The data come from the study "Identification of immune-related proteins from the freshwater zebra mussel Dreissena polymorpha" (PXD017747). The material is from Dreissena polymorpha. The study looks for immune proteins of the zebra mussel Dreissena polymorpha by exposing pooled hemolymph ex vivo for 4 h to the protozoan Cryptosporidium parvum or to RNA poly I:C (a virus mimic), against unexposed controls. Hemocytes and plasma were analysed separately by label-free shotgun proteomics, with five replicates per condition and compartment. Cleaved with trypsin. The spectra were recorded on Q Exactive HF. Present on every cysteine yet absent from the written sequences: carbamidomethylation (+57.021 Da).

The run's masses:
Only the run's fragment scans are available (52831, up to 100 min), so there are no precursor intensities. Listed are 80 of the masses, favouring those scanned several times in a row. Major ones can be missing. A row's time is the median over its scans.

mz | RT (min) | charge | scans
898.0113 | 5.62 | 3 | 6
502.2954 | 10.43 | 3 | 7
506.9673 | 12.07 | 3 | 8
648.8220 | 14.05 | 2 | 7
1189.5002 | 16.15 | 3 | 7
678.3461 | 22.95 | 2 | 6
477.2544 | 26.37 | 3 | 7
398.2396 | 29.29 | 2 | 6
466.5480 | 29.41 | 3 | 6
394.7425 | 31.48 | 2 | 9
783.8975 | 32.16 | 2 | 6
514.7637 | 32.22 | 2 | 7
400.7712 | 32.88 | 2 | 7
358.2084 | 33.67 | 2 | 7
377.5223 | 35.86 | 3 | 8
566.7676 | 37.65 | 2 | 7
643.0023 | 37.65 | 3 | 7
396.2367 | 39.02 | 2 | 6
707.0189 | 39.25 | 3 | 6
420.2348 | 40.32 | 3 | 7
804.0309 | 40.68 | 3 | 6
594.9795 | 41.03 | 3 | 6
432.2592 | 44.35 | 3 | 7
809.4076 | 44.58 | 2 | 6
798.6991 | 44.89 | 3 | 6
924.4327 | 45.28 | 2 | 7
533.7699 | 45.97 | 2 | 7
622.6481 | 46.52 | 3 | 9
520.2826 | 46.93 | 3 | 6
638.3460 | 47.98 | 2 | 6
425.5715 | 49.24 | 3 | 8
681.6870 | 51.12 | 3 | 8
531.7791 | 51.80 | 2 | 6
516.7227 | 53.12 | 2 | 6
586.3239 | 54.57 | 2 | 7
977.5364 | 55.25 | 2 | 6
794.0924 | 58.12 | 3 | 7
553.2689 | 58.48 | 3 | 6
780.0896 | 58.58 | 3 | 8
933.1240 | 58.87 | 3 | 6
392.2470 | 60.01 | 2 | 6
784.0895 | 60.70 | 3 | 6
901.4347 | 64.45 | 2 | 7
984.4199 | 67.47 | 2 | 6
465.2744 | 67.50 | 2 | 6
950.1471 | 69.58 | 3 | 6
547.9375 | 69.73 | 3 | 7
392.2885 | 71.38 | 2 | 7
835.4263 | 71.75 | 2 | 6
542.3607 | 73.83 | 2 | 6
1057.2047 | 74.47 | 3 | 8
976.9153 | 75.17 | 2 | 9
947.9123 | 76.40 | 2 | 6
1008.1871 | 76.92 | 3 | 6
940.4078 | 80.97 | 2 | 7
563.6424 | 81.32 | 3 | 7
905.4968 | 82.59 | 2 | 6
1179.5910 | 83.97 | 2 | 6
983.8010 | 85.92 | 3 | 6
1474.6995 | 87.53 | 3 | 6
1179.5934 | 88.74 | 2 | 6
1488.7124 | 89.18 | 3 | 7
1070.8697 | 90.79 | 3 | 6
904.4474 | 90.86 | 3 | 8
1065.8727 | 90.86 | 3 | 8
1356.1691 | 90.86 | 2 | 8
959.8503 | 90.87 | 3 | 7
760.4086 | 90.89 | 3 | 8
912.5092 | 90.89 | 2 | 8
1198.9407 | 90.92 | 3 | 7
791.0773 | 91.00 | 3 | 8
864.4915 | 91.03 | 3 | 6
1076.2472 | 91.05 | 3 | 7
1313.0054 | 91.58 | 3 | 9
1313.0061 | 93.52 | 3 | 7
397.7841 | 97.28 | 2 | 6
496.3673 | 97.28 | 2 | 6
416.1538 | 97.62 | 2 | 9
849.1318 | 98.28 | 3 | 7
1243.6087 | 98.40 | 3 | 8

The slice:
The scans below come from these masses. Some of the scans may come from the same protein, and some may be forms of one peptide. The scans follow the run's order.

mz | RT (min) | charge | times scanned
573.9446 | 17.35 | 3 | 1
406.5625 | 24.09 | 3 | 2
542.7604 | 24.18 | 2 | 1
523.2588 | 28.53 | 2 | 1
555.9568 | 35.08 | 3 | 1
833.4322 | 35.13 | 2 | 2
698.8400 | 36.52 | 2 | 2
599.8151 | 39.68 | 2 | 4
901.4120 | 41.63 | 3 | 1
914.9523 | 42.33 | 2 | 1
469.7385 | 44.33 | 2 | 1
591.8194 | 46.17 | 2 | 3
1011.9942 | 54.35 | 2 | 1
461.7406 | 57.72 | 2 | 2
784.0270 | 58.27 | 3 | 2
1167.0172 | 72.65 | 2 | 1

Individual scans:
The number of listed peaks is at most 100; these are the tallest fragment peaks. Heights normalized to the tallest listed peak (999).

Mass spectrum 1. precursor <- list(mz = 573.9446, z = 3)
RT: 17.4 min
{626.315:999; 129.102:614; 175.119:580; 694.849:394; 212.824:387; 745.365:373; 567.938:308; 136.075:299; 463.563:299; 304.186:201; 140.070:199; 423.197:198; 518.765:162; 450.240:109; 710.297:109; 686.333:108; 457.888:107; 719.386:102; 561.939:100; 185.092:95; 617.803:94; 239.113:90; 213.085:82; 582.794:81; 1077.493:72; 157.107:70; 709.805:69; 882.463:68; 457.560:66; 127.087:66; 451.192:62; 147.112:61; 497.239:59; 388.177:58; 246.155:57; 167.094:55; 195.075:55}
Ranking:
* ETTHSQHYELYRR, 0.99
Protein: Septin (DPMN_159526, A0A9D4IMX2)
Fragment ions:
- 136.08: Y immonium
- 157.11: y1-H2O
- 175.12: y1
- 213.09: b2-H2O
- 239.11: internal TH
- 304.19: y4^2
- 450.24: y6^2
- 451.19: b4-H2O
- 463.56: y10^3
- 518.77: y7^2
- 567.94: p-H2O^3
- 582.79: y8^2
- 617.80: y9-NH3^2
- 626.32: y9^2
- 686.33: y10-NH3^2
- 694.85: y10^2
- 719.39: y5-NH3
- 745.37: y11^2

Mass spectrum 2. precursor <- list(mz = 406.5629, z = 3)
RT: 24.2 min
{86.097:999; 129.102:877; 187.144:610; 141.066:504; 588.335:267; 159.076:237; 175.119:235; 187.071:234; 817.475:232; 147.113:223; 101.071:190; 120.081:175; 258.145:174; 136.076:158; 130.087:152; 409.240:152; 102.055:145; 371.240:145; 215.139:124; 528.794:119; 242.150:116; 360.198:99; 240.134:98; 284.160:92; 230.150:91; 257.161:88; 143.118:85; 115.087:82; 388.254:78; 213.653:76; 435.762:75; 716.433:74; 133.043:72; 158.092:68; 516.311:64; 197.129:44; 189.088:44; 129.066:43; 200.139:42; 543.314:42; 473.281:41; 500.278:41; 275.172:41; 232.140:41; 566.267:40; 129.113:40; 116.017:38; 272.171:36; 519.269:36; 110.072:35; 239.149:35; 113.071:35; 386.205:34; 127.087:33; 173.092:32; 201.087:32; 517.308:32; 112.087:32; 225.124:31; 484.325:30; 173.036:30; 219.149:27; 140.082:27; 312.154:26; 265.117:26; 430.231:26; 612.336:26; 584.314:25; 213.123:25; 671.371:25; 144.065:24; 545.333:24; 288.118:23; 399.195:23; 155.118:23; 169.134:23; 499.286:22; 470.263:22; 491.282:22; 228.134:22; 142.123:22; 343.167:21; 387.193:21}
Ranking:
* ADTITKAELQK, 0.99
Protein: Septin (DPMN_159526, A0A9D4IMX2)
Fragment ions:
- 86.10: L/I immonium
- 101.07: Q immonium
- 102.06: E immonium
- 129.10: y1-H2O
- 130.09: y1-NH3
- 147.11: y1
- 159.08: a2
- 187.07: b2
- 257.16: y2-H2O
- 258.15: y2-NH3
- 275.17: y2
- 288.12: b3
- 388.25: y3
- 409.24: y7^2
- 430.23: internal TKAE
- 499.29: y4-H2O
- 500.28: y4-NH3
- 516.31: y9^2
- 517.31: y4
- 588.34: y5
- 612.34: b6-H2O
- 716.43: y6
- 817.48: y7

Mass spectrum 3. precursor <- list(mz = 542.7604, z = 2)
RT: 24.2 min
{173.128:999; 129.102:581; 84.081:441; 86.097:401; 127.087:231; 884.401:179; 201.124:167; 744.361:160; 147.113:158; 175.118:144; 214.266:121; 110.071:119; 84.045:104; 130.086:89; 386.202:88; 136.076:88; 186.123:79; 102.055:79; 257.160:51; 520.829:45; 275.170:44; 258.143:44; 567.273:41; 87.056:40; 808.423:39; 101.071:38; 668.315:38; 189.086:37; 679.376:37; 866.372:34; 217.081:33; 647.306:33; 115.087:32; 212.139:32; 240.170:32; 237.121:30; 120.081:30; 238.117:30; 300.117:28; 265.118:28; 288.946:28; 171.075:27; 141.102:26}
Ranking:
* SLSETYEQK, 0.85
Protein: Septin (DPMN_159526, A0A9D4IMX2)
Fragment ions:
- 84.05: E-H2O immonium
- 84.08: K-NH3 immonium
- 86.10: L/I immonium
- 101.07: Q immonium
- 102.06: E immonium
- 129.10: y1-H2O
- 130.09: y1-NH3
- 136.08: Y immonium
- 147.11: y1
- 173.13: a2
- 189.09: internal SE-CO
- 201.12: b2
- 217.08: internal SE
- 237.12: internal TY-CO
- 257.16: y2-H2O
- 258.14: y2-NH3
- 265.12: internal TY
- 275.17: y2
- 386.20: y3-H2O
- 567.27: y4
- 668.32: y5
- 866.37: y7-H2O
- 884.40: y7

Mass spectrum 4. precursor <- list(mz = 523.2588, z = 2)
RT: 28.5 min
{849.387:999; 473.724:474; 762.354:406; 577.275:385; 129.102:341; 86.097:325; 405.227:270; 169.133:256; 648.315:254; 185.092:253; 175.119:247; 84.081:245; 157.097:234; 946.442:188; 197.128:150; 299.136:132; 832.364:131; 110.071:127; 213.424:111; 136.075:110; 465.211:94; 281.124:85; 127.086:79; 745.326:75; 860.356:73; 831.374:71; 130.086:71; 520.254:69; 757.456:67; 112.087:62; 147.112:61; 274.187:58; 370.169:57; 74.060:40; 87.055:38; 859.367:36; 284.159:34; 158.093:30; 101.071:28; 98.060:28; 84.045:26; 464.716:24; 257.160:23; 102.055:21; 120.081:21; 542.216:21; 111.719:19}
Ranking:
* VPSNAGDMVR, 0.99
Protein: Septin (DPMN_159526, A0A9D4IMX2)
Fragment ions:
- 87.06: N immonium
- 112.09: R-NH3 immonium
- 157.10: internal PS-CO
- 158.09: y1-NH3
- 169.13: a2
- 175.12: y1
- 185.09: internal PS
- 197.13: b2
- 257.16: y2-NH3
- 274.19: y2
- 281.12: internal PSN-H2O
- 284.16: b3
- 299.14: internal PSN
- 370.17: internal PSNA
- 405.23: y3
- 464.72: y9-H2O^2
- 465.21: y9-NH3^2
- 473.72: y9^2
- 520.25: y4
- 542.22: internal PSNAGD
- 577.28: y5
- 648.32: y6
- 745.33: y7-NH3
- 762.35: y7
- 831.37: y8-H2O
- 832.36: y8-NH3
- 849.39: y8
- 946.44: y9

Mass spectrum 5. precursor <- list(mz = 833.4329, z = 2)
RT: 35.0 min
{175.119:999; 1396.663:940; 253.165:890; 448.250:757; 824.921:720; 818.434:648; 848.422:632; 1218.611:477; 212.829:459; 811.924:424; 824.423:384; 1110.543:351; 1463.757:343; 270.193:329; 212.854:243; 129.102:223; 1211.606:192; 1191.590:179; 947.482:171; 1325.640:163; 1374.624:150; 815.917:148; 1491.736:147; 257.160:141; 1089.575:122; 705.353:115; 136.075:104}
Ranking:
* LRANTYELQESSVR, 0.99
Protein: Septin (DPMN_159526, A0A9D4IMX2)
Fragment ions:
- 136.08: Y immonium
- 175.12: y1
- 253.17: b2-NH3
- 257.16: y2-NH3
- 270.19: b2
- 448.25: y4
- 705.35: y6
- 818.43: y7
- 824.42: p-H2O^2
- 824.92: p-NH3^2
- 848.42: b7
- 947.48: y8
- 1089.58: b9
- 1110.54: y9
- 1211.61: y10
- 1218.61: b10
- 1325.64: y11
- 1396.66: y12
- 1463.76: a13
- 1491.74: b13

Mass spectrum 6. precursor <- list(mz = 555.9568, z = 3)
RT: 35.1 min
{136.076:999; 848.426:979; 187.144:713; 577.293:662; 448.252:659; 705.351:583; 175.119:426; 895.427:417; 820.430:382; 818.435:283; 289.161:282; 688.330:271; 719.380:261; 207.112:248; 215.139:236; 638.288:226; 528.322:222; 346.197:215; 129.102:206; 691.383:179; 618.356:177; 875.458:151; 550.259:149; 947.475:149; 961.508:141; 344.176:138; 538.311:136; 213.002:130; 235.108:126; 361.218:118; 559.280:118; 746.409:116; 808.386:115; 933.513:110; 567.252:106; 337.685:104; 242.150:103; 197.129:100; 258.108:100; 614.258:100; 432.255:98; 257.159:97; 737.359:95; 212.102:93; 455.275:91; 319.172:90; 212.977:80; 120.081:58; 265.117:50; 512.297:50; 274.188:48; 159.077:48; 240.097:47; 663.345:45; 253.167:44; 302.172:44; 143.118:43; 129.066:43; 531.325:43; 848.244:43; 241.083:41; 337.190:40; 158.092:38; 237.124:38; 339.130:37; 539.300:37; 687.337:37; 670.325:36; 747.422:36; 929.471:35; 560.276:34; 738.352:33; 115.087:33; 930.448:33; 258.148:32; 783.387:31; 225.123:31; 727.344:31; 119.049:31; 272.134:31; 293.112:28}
The same neutral mass as scan 5, at another charge and at about the same time. Shared peaks include scan 5's b7, y1, y4, y6, y7 and y8.
Ranking:
* LRANTYELQESSVR, 0.99
Protein: Septin (DPMN_159526, A0A9D4IMX2)
Fragment ions:
- 136.08: Y immonium
- 158.09: y1-NH3
- 175.12: y1
- 237.12: internal TY-CO
- 240.10: internal QE-H2O
- 242.15: internal LQ
- 253.17: b2-NH3
- 257.16: y2-NH3
- 258.11: internal QE
- 265.12: internal TY
- 274.19: y2
- 293.11: internal YE
- 344.18: y6-H2O^2
- 361.22: y3
- 448.25: y4
- 455.28: b4
- 538.31: b5-H2O
- 559.28: y5-H2O
- 577.29: y5
- 687.34: y6-H2O
- 688.33: y6-NH3
- 691.38: a6
- 705.35: y6
- 719.38: b6
- 818.44: y7
- 820.43: a7
- 848.43: b7
- 929.47: y8-H2O
- 930.45: y8-NH3
- 933.51: a8
- 947.48: y8
- 961.51: b8
Likely also present: AYEQSVLGSR/2 at m/z 555.28, with b2 235.11, y3 319.17, y4 432.26, y5 531.33, y6 618.36, y7 746.41, y8 875.46

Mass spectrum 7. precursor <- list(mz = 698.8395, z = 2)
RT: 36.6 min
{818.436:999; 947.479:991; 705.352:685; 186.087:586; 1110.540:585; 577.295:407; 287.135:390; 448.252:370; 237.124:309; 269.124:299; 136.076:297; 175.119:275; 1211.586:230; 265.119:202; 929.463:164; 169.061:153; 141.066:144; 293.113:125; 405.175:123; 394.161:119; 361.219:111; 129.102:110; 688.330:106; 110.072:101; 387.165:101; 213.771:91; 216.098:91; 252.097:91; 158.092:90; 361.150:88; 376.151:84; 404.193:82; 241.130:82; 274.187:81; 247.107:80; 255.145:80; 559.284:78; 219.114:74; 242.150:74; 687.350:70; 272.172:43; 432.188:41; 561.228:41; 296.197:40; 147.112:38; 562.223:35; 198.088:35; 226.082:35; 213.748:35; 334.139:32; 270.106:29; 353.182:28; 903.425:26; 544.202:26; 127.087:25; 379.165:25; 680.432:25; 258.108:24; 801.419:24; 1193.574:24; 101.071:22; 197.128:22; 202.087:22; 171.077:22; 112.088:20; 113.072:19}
Compared with scan 6, the neutral mass is about 269.18 Da lighter. Shared peaks include that scan's y1, y2, y3, y4, y5, y6, y7 and y8. Shifted by that mass: that scan's b4 to 186.09 (b2 here).
Ranking:
* ANTYELQESSVR, 0.99
Protein: Septin (DPMN_159526, A0A9D4IMX2)
Fragment ions:
- 101.07: Q immonium
- 112.09: R-NH3 immonium
- 136.08: Y immonium
- 158.09: a2
- 169.06: b2-NH3
- 175.12: y1
- 186.09: b2
- 198.09: internal NT-H2O
- 216.10: internal NT
- 237.12: internal TY-CO
- 242.15: internal LQ
- 247.11: internal TY-H2O
- 258.11: internal QE
- 265.12: internal TY
- 269.12: b3-H2O
- 270.11: b3-NH3
- 274.19: y2
- 287.14: b3
- 293.11: internal YE
- 353.18: y6^2
- 361.22: y3
- 376.15: internal TYE-H2O
- 394.16: internal TYE
- 432.19: b4-H2O
- 448.25: y4
- 559.28: y5-H2O
- 561.23: b5-H2O
- 577.30: y5
- 688.33: y6-NH3
- 705.35: y6
- 818.44: y7
- 929.46: y8-H2O
- 947.48: y8
- 1110.54: y9
- 1193.57: y10-H2O
- 1211.59: y10

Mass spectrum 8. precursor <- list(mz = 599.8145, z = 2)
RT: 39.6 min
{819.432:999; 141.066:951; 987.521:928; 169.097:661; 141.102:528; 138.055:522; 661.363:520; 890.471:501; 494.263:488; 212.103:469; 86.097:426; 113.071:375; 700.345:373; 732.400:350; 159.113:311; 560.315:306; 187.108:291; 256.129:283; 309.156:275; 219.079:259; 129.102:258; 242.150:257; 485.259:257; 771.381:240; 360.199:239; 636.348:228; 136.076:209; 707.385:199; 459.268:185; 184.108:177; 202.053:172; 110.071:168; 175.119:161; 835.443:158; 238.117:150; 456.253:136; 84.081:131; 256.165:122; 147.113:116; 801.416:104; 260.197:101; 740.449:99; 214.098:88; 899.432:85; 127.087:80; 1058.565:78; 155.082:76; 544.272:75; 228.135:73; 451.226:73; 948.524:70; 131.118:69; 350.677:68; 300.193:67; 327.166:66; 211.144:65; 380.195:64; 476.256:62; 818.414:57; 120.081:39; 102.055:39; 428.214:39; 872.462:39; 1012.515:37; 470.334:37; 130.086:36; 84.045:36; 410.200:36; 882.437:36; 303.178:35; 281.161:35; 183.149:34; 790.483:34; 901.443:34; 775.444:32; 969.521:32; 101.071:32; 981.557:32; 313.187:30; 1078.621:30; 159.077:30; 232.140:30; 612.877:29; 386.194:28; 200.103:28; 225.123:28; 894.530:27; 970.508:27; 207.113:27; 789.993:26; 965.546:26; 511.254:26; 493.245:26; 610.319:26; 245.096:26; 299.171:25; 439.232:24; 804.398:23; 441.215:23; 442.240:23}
Ranking:
* SVLQAPM(+15.99)PPSR, 0.98
Protein: Septin (DPMN_159526, A0A9D4IMX2)
Fragment ions:
- 84.05: Q-NH3 immonium
- 86.10: L/I immonium
- 101.07: Q immonium
- 159.11: a2
- 169.10: b2-H2O
- 175.12: y1
- 187.11: b2
- 300.19: b3
- 350.68: y6^2
- 386.19: y7^2
- 439.23: y4-NH3
- 441.22: y8-H2O^2
- 456.25: y4
- 636.35: y6-CH4SO
- 700.35: y6
- 707.39: y7-CH4SO
- 771.38: y7
- 835.44: y8-CH4SO
- 899.43: y8
- 948.52: y9-CH4SO
- 1012.52: y9

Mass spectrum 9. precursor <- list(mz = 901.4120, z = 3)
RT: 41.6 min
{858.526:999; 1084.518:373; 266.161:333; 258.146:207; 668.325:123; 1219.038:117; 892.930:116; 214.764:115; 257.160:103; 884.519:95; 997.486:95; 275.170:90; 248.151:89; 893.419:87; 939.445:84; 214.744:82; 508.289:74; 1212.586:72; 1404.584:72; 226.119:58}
Ranking:
* HKLENMGFSDDESKSLSETYEQK, 0.90
Protein: Septin (DPMN_159526, A0A9D4IMX2)
Fragment ions:
- 248.15: b2-H2O
- 257.16: y2-H2O
- 258.15: y2-NH3
- 266.16: b2
- 275.17: y2
- 508.29: b4
- 668.33: y5
- 939.45: b8-H2O
- 997.49: y8
- 1084.52: y9
- 1219.04: y21^2

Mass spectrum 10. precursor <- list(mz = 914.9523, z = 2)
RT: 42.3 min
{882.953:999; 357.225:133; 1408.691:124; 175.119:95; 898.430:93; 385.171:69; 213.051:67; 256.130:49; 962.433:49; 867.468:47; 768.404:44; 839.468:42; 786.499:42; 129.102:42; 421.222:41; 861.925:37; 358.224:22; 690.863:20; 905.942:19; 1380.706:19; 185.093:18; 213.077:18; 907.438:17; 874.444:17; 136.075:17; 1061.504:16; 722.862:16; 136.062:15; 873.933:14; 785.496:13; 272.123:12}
Ranking:
* (+42.01)-AAAEVQRVPSNAGDM(+15.99)VR, 0.90
Protein: Septin (DPMN_159526, A0A9D4IMX2)
Fragment ions:
- 175.12: y1
- 185.09: b2
- 256.13: b3
- 272.12: internal AAE
- 357.23: y3-CH4SO
- 385.17: b4
- 421.22: y3
- 722.86: y13^2
- 768.40: b7
- 839.47: a8
- 867.47: b8
- 882.95: p-CH4SO^2
- 905.94: p-H2O^2
- 962.43: y9
- 1061.50: y10
- 1408.69: b14

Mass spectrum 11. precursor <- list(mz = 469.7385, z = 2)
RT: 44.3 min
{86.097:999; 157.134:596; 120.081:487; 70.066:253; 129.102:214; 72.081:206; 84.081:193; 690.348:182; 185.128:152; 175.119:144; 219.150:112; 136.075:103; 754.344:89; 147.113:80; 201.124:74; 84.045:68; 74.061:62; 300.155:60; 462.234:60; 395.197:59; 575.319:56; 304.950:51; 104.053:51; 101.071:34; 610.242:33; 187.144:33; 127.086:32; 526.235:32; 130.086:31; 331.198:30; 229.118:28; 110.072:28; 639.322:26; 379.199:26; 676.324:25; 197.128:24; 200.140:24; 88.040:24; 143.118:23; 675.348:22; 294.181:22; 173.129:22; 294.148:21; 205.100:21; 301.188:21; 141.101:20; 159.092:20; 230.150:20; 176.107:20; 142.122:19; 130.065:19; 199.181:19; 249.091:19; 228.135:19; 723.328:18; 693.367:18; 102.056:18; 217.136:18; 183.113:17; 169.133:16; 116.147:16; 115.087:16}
Ranking:
* ALDLMTM(+15.99)K, 0.95
Protein: Septin (DPMN_159526, A0A9D4IMX2)
Fragment ions:
- 74.06: T immonium
- 84.08: K-NH3 immonium
- 86.10: L/I immonium
- 88.04: D immonium
- 104.05: M immonium
- 129.10: y1-H2O
- 130.09: y1-NH3
- 147.11: y1
- 157.13: a2
- 185.13: b2
- 201.12: internal LD-CO
- 229.12: internal LD
- 230.15: y2-CH4SO
- 249.09: internal TM(+15.99)
- 294.15: y2
- 300.16: b3
- 331.20: y3-CH4SO
- 395.20: y3
- 462.23: y4-CH4SO
- 526.24: y4
- 575.32: y5-CH4SO
- 639.32: y5
- 690.35: y6-CH4SO
- 754.34: y6

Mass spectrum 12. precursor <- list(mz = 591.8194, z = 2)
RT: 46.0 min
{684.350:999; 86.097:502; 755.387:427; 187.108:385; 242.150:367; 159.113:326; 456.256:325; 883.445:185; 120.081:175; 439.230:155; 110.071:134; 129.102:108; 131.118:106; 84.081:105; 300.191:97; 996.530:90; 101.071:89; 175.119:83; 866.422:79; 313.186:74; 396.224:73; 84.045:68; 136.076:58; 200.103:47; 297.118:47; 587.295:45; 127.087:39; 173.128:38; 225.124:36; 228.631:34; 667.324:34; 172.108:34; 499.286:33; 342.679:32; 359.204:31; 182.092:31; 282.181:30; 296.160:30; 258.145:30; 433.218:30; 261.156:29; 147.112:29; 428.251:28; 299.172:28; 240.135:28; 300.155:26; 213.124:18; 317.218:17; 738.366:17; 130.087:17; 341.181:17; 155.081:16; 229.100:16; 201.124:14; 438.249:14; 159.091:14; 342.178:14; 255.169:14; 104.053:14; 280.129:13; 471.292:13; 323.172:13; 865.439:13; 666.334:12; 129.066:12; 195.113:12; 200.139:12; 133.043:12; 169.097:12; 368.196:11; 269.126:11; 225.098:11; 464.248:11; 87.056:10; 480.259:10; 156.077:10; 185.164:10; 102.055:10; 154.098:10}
Compared with scan 8, this peptide measures about 15.99 Da lighter. Recurring here: scan 8's b2, b3, y1 and y4. Shifted by that mass, divided by the ion's charge: that scan's y6 to 684.35, y6^2 to 342.68, y7 to 755.39, y8 to 883.45, y9 to 996.53.
Ranking:
* SVLQAPMPPSR, 0.99
Protein: Septin (DPMN_159526, A0A9D4IMX2)
Fragment ions:
- 84.05: Q-NH3 immonium
- 86.10: L/I immonium
- 101.07: Q immonium
- 104.05: M immonium
- 159.11: a2
- 169.10: b2-H2O
- 172.11: internal QA-CO
- 175.12: y1
- 187.11: b2
- 195.11: internal PP
- 200.10: internal QA
- 229.10: internal PM
- 242.15: internal LQ
- 282.18: b3-H2O
- 300.19: b3
- 313.19: internal LQA
- 342.18: y3-NH3
- 342.68: y6^2
- 359.20: y3
- 428.25: b4
- 433.22: y8-H2O^2
- 438.25: y4-H2O
- 439.23: y4-NH3
- 456.26: y4
- 471.29: a5
- 499.29: b5
- 587.30: y5
- 666.33: y6-H2O
- 667.32: y6-NH3
- 684.35: y6
- 738.37: y7-NH3
- 755.39: y7
- 865.44: y8-H2O
- 866.42: y8-NH3
- 883.45: y8
- 996.53: y9

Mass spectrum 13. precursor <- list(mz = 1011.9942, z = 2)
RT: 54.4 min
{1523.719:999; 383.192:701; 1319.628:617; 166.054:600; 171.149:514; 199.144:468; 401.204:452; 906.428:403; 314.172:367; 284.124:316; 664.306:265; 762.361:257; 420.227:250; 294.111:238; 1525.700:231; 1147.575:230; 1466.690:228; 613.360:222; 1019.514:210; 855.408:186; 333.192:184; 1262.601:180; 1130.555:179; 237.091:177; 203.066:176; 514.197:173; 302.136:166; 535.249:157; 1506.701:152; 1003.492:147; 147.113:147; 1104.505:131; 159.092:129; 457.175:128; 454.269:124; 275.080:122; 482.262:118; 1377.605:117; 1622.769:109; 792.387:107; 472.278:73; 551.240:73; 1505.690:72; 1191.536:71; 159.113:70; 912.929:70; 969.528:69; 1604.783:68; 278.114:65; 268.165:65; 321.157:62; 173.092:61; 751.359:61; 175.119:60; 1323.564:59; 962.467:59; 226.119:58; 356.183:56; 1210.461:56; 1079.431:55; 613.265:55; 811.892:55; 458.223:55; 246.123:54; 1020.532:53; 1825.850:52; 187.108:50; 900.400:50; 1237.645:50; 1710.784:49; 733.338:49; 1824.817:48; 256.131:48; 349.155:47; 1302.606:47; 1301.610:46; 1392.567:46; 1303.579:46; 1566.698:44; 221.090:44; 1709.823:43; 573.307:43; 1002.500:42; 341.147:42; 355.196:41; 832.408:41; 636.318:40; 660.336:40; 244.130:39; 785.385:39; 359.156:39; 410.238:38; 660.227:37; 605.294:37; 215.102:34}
Ranking:
* VVDSVGFGDQINKEDSWK, 0.99
Protein: Septin (DPMN_159526, A0A9D4IMX2)
Fragment ions:
- 147.11: y1
- 159.09: W immonium
- 159.11: internal SV-CO
- 171.15: a2
- 187.11: internal SV
- 199.14: b2
- 203.07: internal DS
- 215.10: internal VD
- 226.12: internal SVG-H2O
- 244.13: internal SVG
- 284.12: internal VDS-H2O
- 302.14: internal VDS
- 314.17: b3
- 333.19: y2
- 359.16: internal DSVG
- 383.19: b4-H2O
- 401.20: b4
- 420.23: y3
- 482.26: b5-H2O
- 535.25: y4
- 664.31: y5
- 762.36: y13^2
- 792.39: y6
- 811.89: y14^2
- 855.41: y15^2
- 906.43: y7
- 912.93: y16^2
- 962.47: y17^2
- 1002.50: y8-NH3
- 1003.49: p-NH3^2
- 1019.51: y8
- 1130.56: y9-NH3
- 1147.58: y9
- 1262.60: y10
- 1301.61: y11-H2O
- 1302.61: y11-NH3
- 1319.63: y11
- 1466.69: y12
- 1505.69: y13-H2O
- 1506.70: y13-NH3
- 1523.72: y13
- 1604.78: y14-H2O
- 1622.77: y14
- 1709.82: y15
- 1824.82: y16

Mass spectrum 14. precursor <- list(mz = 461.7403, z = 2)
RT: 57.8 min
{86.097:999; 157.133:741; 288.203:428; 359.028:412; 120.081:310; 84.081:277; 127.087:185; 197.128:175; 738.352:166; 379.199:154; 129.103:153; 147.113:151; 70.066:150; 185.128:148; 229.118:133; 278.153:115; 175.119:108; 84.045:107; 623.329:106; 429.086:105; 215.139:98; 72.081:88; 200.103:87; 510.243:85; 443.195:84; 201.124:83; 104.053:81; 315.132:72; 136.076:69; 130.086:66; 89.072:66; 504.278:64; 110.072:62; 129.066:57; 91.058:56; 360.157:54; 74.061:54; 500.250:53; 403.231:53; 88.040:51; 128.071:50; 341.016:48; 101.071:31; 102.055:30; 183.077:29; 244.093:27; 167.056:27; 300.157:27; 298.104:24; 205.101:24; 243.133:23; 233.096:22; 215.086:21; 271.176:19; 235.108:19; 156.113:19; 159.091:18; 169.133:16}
Relative to scan 11, the neutral mass is about 16.00 Da lighter. Recurring here: that scan's b2, b3 and y1. Moved by the same mass: scan 11's y2 to 278.15, y3 to 379.20, y4 to 510.24, y5 to 623.33, y6 to 738.35.
Ranking:
* ALDLMTMK, 0.99
Protein: Septin (DPMN_159526, A0A9D4IMX2)
Fragment ions:
- 74.06: T immonium
- 84.08: K-NH3 immonium
- 86.10: L/I immonium
- 88.04: D immonium
- 104.05: M immonium
- 129.10: y1-H2O
- 130.09: y1-NH3
- 147.11: y1
- 157.13: a2
- 185.13: b2
- 201.12: internal LD-CO
- 205.10: internal MT-CO
- 215.09: internal MT-H2O
- 229.12: internal LD
- 233.10: internal MT
- 278.15: y2
- 300.16: b3
- 360.16: internal DLM
- 379.20: y3
- 510.24: y4
- 623.33: y5
- 738.35: y6

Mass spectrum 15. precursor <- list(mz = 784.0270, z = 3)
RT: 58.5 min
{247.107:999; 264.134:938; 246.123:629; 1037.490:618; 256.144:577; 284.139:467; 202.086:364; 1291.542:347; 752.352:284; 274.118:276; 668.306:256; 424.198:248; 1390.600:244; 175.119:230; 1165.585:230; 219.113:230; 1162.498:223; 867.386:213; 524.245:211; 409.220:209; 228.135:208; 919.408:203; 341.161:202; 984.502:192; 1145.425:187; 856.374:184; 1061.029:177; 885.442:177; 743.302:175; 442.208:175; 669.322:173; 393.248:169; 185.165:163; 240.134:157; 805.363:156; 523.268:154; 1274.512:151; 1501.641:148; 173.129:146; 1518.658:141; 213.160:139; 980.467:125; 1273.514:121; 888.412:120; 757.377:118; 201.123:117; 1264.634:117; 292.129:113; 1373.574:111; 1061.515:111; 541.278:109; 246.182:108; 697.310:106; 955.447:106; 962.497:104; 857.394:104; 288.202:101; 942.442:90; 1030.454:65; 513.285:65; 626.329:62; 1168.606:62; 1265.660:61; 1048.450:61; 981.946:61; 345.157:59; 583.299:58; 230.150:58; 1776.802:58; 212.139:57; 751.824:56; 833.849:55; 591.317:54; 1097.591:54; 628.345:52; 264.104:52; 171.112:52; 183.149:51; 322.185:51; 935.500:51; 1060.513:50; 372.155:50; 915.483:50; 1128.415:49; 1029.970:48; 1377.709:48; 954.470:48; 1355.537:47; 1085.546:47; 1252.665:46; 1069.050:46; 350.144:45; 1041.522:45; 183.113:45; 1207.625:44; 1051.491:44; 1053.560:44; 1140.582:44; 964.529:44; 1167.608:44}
Ranking:
* QYPWGTVQVENENHCDFVK, 0.99
Protein: Septin (DPMN_159526, A0A9D4IMX2)
Fragment ions:
- 246.18: y2
- 264.13: a2
- 274.12: b2-H2O
- 292.13: b2
- 341.16: internal PWG
- 345.16: internal WGT
- 372.16: b3-NH3
- 393.25: y3
- 442.21: internal PWGT
- 541.28: internal PWGTV
- 668.31: y5
- 805.36: y6
- 888.41: y15^2
- 919.41: y7
- 942.44: b8-H2O
- 1029.97: y17^2
- 1030.45: y8-H2O
- 1041.52: b9-H2O
- 1048.45: y8
- 1162.50: y9
- 1273.51: y10-H2O
- 1274.51: y10-NH3
- 1291.54: y10
- 1373.57: y11-NH3
- 1390.60: y11
- 1501.64: y12-NH3
- 1518.66: y12

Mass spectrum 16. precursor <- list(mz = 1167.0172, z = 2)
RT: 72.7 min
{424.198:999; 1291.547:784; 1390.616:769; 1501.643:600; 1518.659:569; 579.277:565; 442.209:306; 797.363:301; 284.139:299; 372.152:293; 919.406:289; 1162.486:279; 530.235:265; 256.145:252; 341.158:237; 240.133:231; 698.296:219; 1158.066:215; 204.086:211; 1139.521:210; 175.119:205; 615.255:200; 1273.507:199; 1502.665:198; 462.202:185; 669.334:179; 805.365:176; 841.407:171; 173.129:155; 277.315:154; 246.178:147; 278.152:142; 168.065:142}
Compared with scan 15, this peptide measures about 17.04 Da lighter. The peaks in common include scan 15's y2, y6, y7, y9, y10, y11 and y12.
Ranking:
* (-17.03)-QYPWGTVQVENENHCDFVK, 0.99
Protein: Septin (DPMN_159526, A0A9D4IMX2)
Fragment ions:
- 246.18: y2
- 256.15: internal PW-CO
- 284.14: internal PW
- 341.16: internal PWG
- 372.15: b3
- 442.21: internal PWGT
- 615.26: b5
- 669.33: internal PWGTVQ
- 698.30: b6-H2O
- 797.36: b7-H2O
- 805.37: y6
- 919.41: y7
- 1162.49: y9
- 1273.51: y10-H2O
- 1291.55: y10
- 1390.62: y11
- 1501.64: y12-NH3
- 1518.66: y12

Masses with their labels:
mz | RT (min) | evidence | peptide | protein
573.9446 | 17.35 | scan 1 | ETTHSQHYELYRR | Septin (A0A9D4IMX2)
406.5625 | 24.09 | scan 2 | ADTITKAELQK | Septin (A0A9D4IMX2)
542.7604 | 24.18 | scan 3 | SLSETYEQK | Septin (A0A9D4IMX2)
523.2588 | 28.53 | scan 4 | VPSNAGDMVR | Septin (A0A9D4IMX2)
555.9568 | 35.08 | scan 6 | LRANTYELQESSVR | Septin (A0A9D4IMX2)
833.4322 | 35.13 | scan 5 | LRANTYELQESSVR | Septin (A0A9D4IMX2)
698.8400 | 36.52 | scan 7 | ANTYELQESSVR | Septin (A0A9D4IMX2)
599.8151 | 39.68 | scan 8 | SVLQAPM(+15.99)PPSR | Septin (A0A9D4IMX2)
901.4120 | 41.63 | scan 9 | HKLENMGFSDDESKSLSETYEQK | Septin (A0A9D4IMX2)
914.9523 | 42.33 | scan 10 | (+42.01)-AAAEVQRVPSNAGDM(+15.99)VR | Septin (A0A9D4IMX2)
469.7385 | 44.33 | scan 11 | ALDLMTM(+15.99)K | Septin (A0A9D4IMX2)
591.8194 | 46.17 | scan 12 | SVLQAPMPPSR | Septin (A0A9D4IMX2)
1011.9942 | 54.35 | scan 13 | VVDSVGFGDQINKEDSWK | Septin (A0A9D4IMX2)
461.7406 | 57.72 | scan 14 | ALDLMTMK | Septin (A0A9D4IMX2)
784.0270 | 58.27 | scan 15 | QYPWGTVQVENENHCDFVK | Septin (A0A9D4IMX2)
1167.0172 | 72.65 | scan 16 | (-17.03)-QYPWGTVQVENENHCDFVK | Septin (A0A9D4IMX2)

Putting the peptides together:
- Scans 1, 2, 3, 4, 5, 6, 7, 8, 9, 10, 11, 12, 13, 14, 15 and 16: 12 peptides of Septin (DPMN_159526, A0A9D4IMX2). These scans cover residues 2-29, 103-116, 121-138, 186-193, 208-218, 277-295 and 310-345 of its 433 residues.